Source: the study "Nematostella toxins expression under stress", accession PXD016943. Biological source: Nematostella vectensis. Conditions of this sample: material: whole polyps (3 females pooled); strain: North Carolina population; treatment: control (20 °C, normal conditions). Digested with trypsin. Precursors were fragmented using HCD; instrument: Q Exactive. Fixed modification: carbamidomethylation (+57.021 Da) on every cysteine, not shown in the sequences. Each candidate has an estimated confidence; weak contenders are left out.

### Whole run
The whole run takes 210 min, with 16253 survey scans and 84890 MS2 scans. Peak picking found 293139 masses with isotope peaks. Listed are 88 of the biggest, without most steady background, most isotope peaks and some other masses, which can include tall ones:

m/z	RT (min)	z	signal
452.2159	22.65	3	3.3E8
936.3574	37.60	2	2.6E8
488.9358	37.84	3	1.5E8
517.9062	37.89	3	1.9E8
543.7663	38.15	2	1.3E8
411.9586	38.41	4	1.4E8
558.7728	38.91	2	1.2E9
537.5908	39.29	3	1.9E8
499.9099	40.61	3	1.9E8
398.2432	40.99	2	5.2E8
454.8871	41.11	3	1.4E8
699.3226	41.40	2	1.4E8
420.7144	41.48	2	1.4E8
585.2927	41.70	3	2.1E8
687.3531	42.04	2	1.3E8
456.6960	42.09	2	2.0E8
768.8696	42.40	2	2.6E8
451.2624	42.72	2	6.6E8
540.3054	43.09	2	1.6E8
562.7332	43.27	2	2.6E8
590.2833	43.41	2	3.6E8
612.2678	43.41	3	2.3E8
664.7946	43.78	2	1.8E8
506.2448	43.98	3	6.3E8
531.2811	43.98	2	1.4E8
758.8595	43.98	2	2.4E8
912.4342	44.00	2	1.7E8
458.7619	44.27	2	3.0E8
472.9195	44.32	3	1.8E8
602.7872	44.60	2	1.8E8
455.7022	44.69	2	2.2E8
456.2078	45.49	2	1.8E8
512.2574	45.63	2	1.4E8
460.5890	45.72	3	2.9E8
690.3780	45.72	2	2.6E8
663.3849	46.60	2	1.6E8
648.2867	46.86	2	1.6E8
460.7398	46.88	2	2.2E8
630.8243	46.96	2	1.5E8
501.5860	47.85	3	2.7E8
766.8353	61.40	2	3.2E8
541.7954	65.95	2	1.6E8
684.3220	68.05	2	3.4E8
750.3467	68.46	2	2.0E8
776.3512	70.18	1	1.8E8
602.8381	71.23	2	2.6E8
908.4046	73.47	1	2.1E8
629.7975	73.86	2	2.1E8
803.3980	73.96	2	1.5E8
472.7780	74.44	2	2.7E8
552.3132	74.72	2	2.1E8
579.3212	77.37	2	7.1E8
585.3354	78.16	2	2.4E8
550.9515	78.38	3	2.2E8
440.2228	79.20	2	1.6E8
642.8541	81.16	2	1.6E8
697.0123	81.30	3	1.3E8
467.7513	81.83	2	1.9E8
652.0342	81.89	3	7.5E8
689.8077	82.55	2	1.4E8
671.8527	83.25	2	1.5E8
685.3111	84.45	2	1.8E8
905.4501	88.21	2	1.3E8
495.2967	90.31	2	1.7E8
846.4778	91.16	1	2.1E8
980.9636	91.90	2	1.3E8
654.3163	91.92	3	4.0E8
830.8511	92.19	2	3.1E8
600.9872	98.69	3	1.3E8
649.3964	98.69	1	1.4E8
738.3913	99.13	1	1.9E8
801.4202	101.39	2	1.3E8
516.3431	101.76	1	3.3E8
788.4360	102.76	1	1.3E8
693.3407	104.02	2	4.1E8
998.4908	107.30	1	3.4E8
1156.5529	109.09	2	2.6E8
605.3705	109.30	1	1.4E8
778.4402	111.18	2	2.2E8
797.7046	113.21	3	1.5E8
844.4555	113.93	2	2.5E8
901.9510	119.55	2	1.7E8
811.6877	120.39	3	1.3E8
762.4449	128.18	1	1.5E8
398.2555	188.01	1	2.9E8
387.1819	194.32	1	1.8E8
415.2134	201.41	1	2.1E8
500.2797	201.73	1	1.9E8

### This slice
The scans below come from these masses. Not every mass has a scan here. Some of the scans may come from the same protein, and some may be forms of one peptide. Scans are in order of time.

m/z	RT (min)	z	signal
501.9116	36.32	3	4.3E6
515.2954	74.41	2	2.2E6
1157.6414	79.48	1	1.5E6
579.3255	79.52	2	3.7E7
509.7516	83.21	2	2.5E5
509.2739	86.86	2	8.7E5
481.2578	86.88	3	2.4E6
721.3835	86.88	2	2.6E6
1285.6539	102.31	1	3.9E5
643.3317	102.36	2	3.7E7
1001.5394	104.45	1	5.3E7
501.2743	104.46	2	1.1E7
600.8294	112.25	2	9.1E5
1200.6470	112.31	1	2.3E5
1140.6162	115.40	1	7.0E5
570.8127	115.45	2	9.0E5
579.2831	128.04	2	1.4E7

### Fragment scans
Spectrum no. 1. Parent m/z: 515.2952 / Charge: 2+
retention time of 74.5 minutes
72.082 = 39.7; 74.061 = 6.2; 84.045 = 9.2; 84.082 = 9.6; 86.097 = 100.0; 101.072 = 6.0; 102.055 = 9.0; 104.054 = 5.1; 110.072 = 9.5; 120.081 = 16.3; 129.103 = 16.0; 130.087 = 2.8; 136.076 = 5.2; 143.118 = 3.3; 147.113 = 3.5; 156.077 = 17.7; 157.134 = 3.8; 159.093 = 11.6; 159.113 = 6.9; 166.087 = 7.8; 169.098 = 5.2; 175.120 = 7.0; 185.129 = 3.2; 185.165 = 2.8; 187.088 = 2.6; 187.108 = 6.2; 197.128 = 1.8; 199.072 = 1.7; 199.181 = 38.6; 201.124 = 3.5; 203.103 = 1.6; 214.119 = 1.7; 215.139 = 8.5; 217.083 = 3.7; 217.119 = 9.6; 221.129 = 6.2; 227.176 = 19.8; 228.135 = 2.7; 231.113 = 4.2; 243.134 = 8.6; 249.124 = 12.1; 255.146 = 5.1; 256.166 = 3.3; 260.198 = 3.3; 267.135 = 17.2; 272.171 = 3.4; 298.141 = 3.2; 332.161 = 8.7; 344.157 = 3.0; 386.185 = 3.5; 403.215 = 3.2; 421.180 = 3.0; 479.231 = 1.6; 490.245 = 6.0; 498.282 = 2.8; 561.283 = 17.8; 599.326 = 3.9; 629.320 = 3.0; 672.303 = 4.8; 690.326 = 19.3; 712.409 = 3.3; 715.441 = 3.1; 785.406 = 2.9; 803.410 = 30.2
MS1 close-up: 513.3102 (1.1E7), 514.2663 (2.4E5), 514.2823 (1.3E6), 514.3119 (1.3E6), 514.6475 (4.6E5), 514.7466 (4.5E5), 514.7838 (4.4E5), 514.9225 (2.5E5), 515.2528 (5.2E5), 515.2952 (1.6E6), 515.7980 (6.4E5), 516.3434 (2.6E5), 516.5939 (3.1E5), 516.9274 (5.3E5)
Match: LIIEASPMR, firm, 98%
Matched peaks: 86.097 Imm-L/I | 199.181 a2+ | 803.410 y7+ | 227.176 b2+ | 690.326 y6+ | 561.283 y5+ | 84.045 Imm-E-H2O | 102.055 Imm-E | 243.134 int(IE) | 215.139 int(IE-CO) | 175.120 y1+ | 490.245 y4+ | 104.054 Imm-M | 386.185 y3-NH3+ | 403.215 y3+ | 785.406 y7-H2O+

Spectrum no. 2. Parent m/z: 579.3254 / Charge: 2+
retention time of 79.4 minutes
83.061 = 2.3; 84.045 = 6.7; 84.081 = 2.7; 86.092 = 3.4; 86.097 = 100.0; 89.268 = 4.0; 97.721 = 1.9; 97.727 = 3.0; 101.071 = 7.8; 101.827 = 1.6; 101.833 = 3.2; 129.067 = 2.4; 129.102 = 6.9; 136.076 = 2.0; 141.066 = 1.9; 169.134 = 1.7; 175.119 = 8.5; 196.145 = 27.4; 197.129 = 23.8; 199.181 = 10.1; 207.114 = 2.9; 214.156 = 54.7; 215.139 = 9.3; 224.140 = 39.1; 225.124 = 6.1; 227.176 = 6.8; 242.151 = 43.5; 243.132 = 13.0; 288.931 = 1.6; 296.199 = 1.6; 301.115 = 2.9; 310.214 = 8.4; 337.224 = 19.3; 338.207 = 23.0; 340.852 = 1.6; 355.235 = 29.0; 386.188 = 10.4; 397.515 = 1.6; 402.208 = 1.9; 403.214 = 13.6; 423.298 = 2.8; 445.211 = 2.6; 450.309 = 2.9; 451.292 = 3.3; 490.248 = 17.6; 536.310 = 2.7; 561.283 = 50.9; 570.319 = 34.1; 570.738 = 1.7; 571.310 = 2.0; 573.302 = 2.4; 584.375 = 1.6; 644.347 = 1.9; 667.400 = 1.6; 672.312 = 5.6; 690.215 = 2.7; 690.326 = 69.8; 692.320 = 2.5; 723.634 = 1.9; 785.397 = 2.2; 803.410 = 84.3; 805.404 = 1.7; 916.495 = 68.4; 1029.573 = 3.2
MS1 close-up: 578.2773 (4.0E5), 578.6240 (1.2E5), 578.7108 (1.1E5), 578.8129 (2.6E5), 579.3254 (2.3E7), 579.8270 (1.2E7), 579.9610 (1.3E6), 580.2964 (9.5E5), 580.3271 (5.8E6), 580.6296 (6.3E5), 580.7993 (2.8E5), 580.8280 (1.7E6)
Relative to scan 1, this peptide measures about 128.06 Da heavier. Shared peaks include that scan's y1+, y3+, y4+, y5+, y6+ and y7+. Moved by the same mass: scan 1's b2+ to 355.235 (b3+ here).
Match: QLIIEASPMR, firm, 99%
Matched peaks: 86.097 Imm-L/I | 803.410 y7+ | 690.326 y6+ | 916.495 y8+ | 214.156 a2+ | 561.283 y5+ | 242.151 b2+ | 224.140 b2-H2O+ | 570.319 prec-H2O++ | 355.235 b3+ | 338.207 b3-NH3+ | 337.224 b3-H2O+ | 490.248 y4+ | 403.214 y3+ | 243.132 int(IE) | 386.188 y3-NH3+ | 199.181 int(LI-CO) | 215.139 int(IE-CO) | 175.119 y1+ | 101.071 a1+ | 227.176 int(LI) | 84.045 Imm-E-H2O | 225.124 b2-NH3+ | 672.312 y6-H2O+ | 451.292 b4-NH3+ | 1029.573 y9+ | 450.309 b4-H2O+ | 785.397 y7-H2O+ | 402.208 y7++

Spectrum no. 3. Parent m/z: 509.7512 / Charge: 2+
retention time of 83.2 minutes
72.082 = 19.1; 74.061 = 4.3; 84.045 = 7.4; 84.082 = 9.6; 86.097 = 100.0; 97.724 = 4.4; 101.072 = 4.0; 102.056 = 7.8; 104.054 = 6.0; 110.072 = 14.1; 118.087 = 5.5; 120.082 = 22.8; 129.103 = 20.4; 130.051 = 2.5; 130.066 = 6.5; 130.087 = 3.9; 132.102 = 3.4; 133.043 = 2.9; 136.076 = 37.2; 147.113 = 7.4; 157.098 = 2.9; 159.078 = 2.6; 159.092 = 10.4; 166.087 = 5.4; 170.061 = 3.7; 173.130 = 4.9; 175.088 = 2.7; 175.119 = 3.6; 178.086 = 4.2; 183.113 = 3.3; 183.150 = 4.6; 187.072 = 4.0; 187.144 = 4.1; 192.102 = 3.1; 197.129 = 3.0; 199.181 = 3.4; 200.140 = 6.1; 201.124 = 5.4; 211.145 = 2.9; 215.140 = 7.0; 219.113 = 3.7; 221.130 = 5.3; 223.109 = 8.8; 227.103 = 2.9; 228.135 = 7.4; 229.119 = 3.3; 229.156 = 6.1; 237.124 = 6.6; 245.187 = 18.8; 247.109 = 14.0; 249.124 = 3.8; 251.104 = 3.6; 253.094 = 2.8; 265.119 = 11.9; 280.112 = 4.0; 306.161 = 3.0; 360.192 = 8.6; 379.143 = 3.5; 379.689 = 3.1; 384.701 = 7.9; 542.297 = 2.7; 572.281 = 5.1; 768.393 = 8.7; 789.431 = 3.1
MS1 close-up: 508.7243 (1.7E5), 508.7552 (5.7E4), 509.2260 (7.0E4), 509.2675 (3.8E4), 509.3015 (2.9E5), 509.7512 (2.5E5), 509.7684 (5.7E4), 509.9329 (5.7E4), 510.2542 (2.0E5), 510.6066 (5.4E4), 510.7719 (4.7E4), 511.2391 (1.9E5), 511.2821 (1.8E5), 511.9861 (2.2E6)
Match: unknown

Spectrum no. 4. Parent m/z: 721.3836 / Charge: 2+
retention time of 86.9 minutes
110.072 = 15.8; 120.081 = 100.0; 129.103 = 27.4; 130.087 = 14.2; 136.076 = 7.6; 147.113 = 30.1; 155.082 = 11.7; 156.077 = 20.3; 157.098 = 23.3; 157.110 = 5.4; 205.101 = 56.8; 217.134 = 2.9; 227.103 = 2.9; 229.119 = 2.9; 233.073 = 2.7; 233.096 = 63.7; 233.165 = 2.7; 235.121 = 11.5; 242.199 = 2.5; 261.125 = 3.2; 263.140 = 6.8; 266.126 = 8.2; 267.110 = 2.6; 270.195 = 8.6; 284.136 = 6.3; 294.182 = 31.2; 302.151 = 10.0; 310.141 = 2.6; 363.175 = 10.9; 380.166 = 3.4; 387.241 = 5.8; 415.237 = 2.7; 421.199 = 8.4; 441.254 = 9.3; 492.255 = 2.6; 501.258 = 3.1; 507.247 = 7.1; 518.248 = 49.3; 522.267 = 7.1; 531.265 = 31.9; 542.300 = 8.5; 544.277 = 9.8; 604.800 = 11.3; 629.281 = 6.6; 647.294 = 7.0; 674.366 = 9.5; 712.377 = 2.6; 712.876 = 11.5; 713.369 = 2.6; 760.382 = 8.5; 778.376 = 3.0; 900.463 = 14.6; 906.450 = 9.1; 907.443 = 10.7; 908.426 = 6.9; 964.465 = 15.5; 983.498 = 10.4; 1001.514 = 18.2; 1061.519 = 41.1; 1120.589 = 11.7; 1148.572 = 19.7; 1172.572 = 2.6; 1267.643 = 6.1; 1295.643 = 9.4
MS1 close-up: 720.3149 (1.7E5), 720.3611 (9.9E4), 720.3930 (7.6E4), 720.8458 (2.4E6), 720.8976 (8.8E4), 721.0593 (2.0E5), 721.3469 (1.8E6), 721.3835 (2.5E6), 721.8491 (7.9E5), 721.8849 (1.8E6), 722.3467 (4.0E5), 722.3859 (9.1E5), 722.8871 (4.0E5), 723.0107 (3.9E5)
Match: RLPGYSPETFFK, firm, 99%
Matched peaks: 120.081 Imm-F | 294.182 y2+ | 147.113 y1+ | 129.103 y1-H2O+ | 1148.572 b10+ | 1001.514 b9+ | 900.463 b8+ | 130.087 y1-NH3+ | 1120.589 a10+ | 712.876 prec-NH3++ | 983.498 b9-H2O+ | 674.366 b6+ | 1295.643 b11+ | 441.254 y3+ | 270.195 b2+ | 542.300 y4+ | 136.076 Imm-Y | 1267.643 y11-H2O+ | 501.258 b9++ | 712.377 prec-H2O++ | 1172.572 y10+ | 492.255 b9-H2O++ | 242.199 a2+

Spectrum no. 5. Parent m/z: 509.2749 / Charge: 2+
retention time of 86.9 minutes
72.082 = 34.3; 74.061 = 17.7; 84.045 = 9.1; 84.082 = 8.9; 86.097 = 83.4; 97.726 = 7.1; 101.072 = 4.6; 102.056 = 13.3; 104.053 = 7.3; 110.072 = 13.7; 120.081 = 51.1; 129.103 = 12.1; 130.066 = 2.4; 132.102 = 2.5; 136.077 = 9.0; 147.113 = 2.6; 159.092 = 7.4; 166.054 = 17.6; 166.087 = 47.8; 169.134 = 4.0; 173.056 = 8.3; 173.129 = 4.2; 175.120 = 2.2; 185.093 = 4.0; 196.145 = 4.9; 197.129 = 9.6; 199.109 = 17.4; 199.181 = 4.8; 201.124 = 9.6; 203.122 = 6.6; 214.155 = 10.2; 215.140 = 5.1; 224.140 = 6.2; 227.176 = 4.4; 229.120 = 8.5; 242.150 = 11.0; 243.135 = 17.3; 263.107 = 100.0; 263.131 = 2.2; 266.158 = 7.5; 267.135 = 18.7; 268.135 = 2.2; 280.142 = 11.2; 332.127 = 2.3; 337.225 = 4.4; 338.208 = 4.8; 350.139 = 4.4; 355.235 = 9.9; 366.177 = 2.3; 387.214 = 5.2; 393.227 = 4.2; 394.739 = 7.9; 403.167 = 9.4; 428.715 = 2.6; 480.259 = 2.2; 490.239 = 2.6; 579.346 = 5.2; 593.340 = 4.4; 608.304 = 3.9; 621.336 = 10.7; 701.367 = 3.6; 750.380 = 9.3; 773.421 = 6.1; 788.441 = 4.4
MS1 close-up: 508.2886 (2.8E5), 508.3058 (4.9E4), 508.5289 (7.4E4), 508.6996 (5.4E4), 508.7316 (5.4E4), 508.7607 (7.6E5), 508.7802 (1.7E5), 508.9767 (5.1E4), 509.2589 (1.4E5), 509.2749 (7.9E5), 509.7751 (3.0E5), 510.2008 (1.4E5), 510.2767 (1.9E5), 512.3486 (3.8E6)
Compared with scan 2, the neutral mass is about 140.10 Da lighter. The peaks in common include scan 2's b2+ and b3+. Moved by the same mass: scan 2's y3+ to 263.107 (y2+ here), y4+ to 350.139 (y3+ here).
Match: QLIIEASPM[+15.9949], good, 90%
Matched peaks: 263.107 y2+ | 86.097 Imm-L/I | 166.054 y1+ | 199.109 y2-CH4SO+ | 102.056 Imm-E | 242.150 b2+ | 214.155 a2+ | 355.235 b3+ | 403.167 y4-H2O+ | 84.045 Imm-E-H2O | 104.053 Imm-M | 224.140 b2-H2O+ | 579.346 b5-H2O+ | 338.208 b3-NH3+ | 101.072 a1+ | 337.225 b3-H2O+ | 350.139 y3+ | 332.127 y3-H2O+

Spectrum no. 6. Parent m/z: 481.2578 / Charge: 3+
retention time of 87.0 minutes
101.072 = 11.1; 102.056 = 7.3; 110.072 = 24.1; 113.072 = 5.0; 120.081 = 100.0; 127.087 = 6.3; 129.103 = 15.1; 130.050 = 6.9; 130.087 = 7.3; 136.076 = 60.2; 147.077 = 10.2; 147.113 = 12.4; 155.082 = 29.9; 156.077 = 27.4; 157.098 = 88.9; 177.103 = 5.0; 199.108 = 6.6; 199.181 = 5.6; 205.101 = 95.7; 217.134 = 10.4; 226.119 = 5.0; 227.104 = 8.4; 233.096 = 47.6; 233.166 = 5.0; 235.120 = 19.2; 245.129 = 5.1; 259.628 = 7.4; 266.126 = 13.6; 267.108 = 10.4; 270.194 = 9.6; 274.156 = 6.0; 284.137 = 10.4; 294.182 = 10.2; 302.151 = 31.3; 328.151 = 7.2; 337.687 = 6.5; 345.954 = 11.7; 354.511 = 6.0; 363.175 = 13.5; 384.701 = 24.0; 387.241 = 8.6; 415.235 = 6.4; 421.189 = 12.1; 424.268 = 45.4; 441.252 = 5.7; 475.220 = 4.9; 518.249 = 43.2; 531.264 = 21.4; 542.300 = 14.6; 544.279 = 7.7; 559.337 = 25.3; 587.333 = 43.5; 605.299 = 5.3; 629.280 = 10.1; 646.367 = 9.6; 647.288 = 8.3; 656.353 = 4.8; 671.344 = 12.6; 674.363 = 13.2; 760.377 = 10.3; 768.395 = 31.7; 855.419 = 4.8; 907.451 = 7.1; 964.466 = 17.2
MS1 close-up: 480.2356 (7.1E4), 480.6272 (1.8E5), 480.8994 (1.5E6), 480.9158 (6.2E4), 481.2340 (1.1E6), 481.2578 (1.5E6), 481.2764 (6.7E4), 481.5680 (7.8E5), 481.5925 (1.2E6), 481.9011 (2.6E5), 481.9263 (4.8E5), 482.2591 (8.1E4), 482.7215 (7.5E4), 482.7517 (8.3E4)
The same neutral mass as scan 4, in a different charge state and at about the same time. The peaks in common include that scan's b2+, b6+, y1+, y2+, y3+ and y4+.
Match: RLPGYSPETFFK, firm, 99%
Matched peaks: 120.081 Imm-F | 136.076 Imm-Y | 424.268 b4+ | 587.333 b5+ | 768.395 y6+ | 559.337 a5+ | 384.701 y6++ | 129.103 y1-H2O+ | 542.300 y4+ | 674.363 b6+ | 671.344 y5+ | 147.113 y1+ | 294.182 y2+ | 646.367 a6+ | 270.194 b2+ | 130.087 y1-NH3+ | 102.056 Imm-E | 328.151 int(PET) | 337.687 b6++ | 127.087 b2-NH3++ | 441.252 y3+ | 475.220 int(PETF) | 656.353 b6-H2O+

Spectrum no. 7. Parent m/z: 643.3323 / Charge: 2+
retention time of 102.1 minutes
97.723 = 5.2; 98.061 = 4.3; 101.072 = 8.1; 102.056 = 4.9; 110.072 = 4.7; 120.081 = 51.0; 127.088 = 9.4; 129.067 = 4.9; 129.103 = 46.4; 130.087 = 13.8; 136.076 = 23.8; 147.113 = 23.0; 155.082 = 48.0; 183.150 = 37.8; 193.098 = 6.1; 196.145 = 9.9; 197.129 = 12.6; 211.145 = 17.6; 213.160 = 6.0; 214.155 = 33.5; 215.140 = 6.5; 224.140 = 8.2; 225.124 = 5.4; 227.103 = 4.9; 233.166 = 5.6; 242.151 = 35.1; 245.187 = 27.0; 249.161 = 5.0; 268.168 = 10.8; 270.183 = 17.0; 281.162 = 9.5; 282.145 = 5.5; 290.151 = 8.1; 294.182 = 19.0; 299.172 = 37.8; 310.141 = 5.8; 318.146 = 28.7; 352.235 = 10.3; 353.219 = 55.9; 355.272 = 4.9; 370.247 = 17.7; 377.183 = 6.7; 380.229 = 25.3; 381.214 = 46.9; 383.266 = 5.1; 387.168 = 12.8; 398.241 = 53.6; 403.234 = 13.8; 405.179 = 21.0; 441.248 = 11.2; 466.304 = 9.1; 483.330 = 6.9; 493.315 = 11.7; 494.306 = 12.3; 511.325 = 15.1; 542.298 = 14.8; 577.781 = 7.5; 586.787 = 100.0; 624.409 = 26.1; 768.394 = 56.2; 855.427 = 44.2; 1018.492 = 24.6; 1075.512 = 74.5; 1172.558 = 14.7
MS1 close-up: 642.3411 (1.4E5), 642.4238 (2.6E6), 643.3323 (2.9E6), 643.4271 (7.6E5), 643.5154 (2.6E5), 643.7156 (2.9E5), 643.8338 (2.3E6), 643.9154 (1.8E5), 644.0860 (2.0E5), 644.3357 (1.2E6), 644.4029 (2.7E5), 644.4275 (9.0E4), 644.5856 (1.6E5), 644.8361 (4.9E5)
Relative to scan 6, this peptide measures about 156.10 Da lighter. Recurring here: that scan's y1+, y2+, y3+, y4+ and y6+. Moved by the same mass: scan 6's b4+ to 268.168 (b3+ here).
Match: LPGYSPETFFK, firm, 99%
Matched peaks: 586.787 y10++ | 1075.512 y9+ | 768.394 y6+ | 120.081 Imm-F | 155.082 int(PG) | 129.103 y1-H2O+ | 855.427 y7+ | 183.150 a2+ | 318.146 int(PGY) | 1018.492 y8+ | 136.076 Imm-Y | 147.113 y1+ | 405.179 int(PGYS) | 294.182 y2+ | 211.145 b2+ | 542.298 y4+ | 1172.558 y10+ | 130.087 y1-NH3+ | 441.248 y3+ | 268.168 b3+ | 127.088 int(PG-CO) | 577.781 y10-H2O++ | 227.103 int(PE) | 102.056 Imm-E

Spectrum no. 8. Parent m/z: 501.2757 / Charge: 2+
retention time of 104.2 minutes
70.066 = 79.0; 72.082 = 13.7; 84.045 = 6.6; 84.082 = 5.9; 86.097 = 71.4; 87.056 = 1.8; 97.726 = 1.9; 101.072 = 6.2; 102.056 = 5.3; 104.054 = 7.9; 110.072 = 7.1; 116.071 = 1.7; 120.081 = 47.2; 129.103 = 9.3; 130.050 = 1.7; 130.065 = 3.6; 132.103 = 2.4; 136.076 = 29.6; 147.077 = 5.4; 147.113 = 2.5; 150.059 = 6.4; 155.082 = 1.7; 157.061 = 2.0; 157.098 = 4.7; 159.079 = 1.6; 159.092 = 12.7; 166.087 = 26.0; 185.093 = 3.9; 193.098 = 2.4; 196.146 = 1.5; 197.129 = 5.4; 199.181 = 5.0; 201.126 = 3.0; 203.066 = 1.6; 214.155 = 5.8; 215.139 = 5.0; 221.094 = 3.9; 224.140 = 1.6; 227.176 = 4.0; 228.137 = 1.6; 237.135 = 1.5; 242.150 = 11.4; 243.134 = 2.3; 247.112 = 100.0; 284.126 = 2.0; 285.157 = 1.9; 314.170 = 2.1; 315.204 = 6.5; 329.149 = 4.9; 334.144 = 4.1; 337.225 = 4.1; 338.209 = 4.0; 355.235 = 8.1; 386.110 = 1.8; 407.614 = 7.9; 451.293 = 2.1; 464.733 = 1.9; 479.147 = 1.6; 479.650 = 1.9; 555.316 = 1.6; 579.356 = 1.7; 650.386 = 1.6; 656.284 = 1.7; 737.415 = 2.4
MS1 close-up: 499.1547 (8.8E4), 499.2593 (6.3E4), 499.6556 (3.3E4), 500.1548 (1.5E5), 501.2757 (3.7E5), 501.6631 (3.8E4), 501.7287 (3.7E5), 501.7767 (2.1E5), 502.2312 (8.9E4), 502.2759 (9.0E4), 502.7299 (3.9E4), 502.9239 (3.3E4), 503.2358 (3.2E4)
Compared with scan 5, the neutral mass is about 16.00 Da lighter. Recurring here: scan 5's b2+ and b3+. Shifted by that mass: that scan's y1+ to 150.059, y2+ to 247.112, y3+ to 334.144.
Match: QLIIEASPM, firm, 98%
Matched peaks: 247.112 y2+ | 70.066 Imm-P | 86.097 Imm-L/I | 242.150 b2+ | 355.235 b3+ | 104.054 Imm-M | 84.045 Imm-E-H2O | 150.059 y1+ | 101.072 a1+ | 214.155 a2+ | 102.056 Imm-E | 199.181 int(LI-CO) | 215.139 int(IE-CO) | 157.098 int(SP-CO) | 337.225 b3-H2O+ | 334.144 y3+ | 227.176 int(LI) | 338.209 b3-NH3+ | 185.093 int(SP) | 737.415 b7-H2O+ | 243.134 int(IE) | 314.170 int(IEA) | 451.293 b4-NH3+ | 579.356 b5-H2O+ | 224.140 b2-H2O+ | 650.386 b6-H2O+

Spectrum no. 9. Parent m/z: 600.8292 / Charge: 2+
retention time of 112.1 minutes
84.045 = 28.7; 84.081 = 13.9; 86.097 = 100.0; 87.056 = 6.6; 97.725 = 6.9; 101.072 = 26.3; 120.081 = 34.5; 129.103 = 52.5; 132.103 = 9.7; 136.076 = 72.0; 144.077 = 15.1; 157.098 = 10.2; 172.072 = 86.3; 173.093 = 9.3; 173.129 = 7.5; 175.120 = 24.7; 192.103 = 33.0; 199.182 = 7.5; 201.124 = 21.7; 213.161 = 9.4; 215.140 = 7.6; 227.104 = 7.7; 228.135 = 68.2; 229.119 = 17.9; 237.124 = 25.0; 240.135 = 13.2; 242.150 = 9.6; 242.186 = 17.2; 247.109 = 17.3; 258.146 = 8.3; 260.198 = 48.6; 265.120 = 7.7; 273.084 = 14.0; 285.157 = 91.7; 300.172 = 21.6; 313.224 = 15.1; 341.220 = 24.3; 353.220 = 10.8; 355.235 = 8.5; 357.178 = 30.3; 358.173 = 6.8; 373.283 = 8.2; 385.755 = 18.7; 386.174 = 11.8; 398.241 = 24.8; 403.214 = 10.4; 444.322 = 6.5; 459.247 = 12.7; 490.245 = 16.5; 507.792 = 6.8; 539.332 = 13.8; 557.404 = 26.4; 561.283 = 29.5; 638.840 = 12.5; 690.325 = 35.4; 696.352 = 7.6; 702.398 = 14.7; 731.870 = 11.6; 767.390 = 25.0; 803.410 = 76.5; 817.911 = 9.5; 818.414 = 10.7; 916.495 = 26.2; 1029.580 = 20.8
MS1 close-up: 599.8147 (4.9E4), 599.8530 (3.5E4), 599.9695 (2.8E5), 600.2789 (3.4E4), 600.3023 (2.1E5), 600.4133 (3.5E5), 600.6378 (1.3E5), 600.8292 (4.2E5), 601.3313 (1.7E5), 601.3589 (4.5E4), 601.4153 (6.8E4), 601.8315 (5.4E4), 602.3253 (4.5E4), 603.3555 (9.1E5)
Against scan 2, the neutral mass is about 43.01 Da heavier. The peaks in common include that scan's y1+, y3+, y4+, y5+, y6+, y7+, y8+ and y9+. Shifted by that mass: that scan's b2+ to 285.157, b3+ to 398.241.
Match: [+43.0058]-QLIIEASPMR, good, 90%
Matched peaks: 86.097 Imm-L/I | 285.157 b2+ | 172.072 b1+ | 803.410 y7+ | 690.325 y6+ | 561.283 y5+ | 84.045 Imm-E-H2O | 101.072 Imm-Q | 916.495 y8+ | 398.241 b3+ | 175.120 y1+ | 1029.580 y9+ | 490.245 y4+ | 144.077 a1+ | 403.214 y3+

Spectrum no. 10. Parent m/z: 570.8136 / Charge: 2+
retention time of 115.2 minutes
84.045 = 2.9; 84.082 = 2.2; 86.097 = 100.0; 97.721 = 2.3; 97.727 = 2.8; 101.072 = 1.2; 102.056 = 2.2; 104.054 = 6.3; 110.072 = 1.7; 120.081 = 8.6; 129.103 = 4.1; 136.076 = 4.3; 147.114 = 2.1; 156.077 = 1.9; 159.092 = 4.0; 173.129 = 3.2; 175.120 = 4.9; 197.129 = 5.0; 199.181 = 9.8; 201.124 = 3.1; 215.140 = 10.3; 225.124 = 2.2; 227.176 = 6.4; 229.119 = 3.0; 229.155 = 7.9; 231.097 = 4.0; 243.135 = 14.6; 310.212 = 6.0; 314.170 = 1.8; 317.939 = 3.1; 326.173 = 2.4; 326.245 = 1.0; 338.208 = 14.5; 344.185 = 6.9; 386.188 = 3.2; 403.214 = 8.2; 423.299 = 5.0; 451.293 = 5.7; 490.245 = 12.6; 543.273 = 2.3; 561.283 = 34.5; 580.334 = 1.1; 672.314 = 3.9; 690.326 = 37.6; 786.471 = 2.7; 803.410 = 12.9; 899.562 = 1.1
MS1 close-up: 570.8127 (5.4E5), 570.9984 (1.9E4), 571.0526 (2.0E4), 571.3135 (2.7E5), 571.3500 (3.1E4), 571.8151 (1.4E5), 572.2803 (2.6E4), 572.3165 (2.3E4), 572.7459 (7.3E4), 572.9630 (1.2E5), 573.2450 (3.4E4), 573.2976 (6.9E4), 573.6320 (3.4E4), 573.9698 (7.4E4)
Relative to scan 2, this peptide measures about 17.02 Da lighter. Shared peaks include that scan's y1+, y3+, y4+, y5+, y6+ and y7+. Moved by the same mass: that scan's b2+ to 225.124, b3+ to 338.208.
Match: [-17.0265]-QLIIEASPMR, firm, 99%
Matched peaks: 86.097 Imm-L/I | 690.326 y6+ | 561.283 y5+ | 243.135 int(IE) | 338.208 b3+ | 803.410 y7+ | 490.245 y4+ | 215.140 int(IE-CO) | 199.181 int(LI-CO) | 403.214 y3+ | 227.176 int(LI) | 104.054 Imm-M | 310.212 a3+ | 451.293 b4+ | 197.129 a2+ | 423.299 a4+ | 175.120 y1+ | 672.314 y6-H2O+ | 386.188 y3-NH3+ | 84.045 a1+ | 543.273 y5-H2O+ | 225.124 b2+ | 102.056 Imm-E | 314.170 int(IEA) | 101.072 Imm-Q | 580.334 b5+

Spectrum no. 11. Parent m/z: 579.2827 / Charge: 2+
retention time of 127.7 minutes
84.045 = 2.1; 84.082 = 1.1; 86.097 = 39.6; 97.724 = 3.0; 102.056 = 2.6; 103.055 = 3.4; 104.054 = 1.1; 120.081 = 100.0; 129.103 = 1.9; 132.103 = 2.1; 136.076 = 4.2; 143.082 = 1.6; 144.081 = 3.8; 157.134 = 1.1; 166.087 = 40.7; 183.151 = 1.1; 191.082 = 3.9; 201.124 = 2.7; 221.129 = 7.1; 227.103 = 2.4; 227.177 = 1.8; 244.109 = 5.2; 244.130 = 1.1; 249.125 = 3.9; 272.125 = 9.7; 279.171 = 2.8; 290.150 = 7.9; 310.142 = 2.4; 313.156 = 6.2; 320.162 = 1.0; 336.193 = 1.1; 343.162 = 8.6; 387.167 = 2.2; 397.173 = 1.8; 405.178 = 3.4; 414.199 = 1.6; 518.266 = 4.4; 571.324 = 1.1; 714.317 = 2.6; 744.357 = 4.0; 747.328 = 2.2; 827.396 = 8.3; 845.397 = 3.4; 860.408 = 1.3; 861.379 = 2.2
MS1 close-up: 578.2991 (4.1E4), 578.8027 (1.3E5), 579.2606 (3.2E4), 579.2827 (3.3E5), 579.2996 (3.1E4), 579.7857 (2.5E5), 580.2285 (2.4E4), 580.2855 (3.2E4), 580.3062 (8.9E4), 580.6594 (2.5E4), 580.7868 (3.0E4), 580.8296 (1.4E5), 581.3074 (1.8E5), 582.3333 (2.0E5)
Match: LPGYSPETFF, tentative, 45%
Matched peaks: 120.081 Imm-F | 166.087 y1+ | 86.097 Imm-L/I | 827.396 b8-H2O+ | 221.129 int(TF-CO) | 313.156 y2+ | 518.266 b5+ | 136.076 Imm-Y | 744.357 b7+ | 249.125 int(TF) | 405.178 int(PGYS) | 845.397 b8+ | 102.056 Imm-E | 227.103 int(PE) | 84.045 Imm-E-H2O | 414.199 y3+ | 183.151 a2+

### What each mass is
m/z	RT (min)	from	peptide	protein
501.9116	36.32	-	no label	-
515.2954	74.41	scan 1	LIIEASPMR	Vitellogenin (A7S177)
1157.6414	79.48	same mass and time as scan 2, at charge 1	QLIIEASPMR	Vitellogenin (A7S177)
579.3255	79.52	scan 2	QLIIEASPMR	Vitellogenin (A7S177)
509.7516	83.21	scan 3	no label	-
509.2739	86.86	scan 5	QLIIEASPM[+15.9949]	Vitellogenin (A7S177)
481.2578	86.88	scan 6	RLPGYSPETFFK	Vitellogenin (A7S177)
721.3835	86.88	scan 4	RLPGYSPETFFK	Vitellogenin (A7S177)
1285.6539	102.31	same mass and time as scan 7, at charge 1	LPGYSPETFFK	Vitellogenin (A7S177)
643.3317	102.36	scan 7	LPGYSPETFFK	Vitellogenin (A7S177)
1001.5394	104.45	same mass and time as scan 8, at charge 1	QLIIEASPM	Vitellogenin (A7S177)
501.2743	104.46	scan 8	QLIIEASPM	Vitellogenin (A7S177)
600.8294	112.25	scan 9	[+43.0058]-QLIIEASPMR	Vitellogenin (A7S177)
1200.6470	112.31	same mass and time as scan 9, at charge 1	[+43.0058]-QLIIEASPMR	Vitellogenin (A7S177)
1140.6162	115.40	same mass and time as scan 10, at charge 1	[-17.0265]-QLIIEASPMR	Vitellogenin (A7S177)
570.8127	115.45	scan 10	[-17.0265]-QLIIEASPMR	Vitellogenin (A7S177)
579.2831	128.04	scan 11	LPGYSPETFF (only a guess)	Vitellogenin (A7S177), if the peptide is right

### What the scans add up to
- Scans 1, 2, 4, 5, 6, 7, 8, 9 and 10: 5 peptides of Vitellogenin (NEMVEDRAFT_v1g205229, A7S177). These scans cover residues 1163-1183 of its 1488 residues. Scan 11 may belong here too.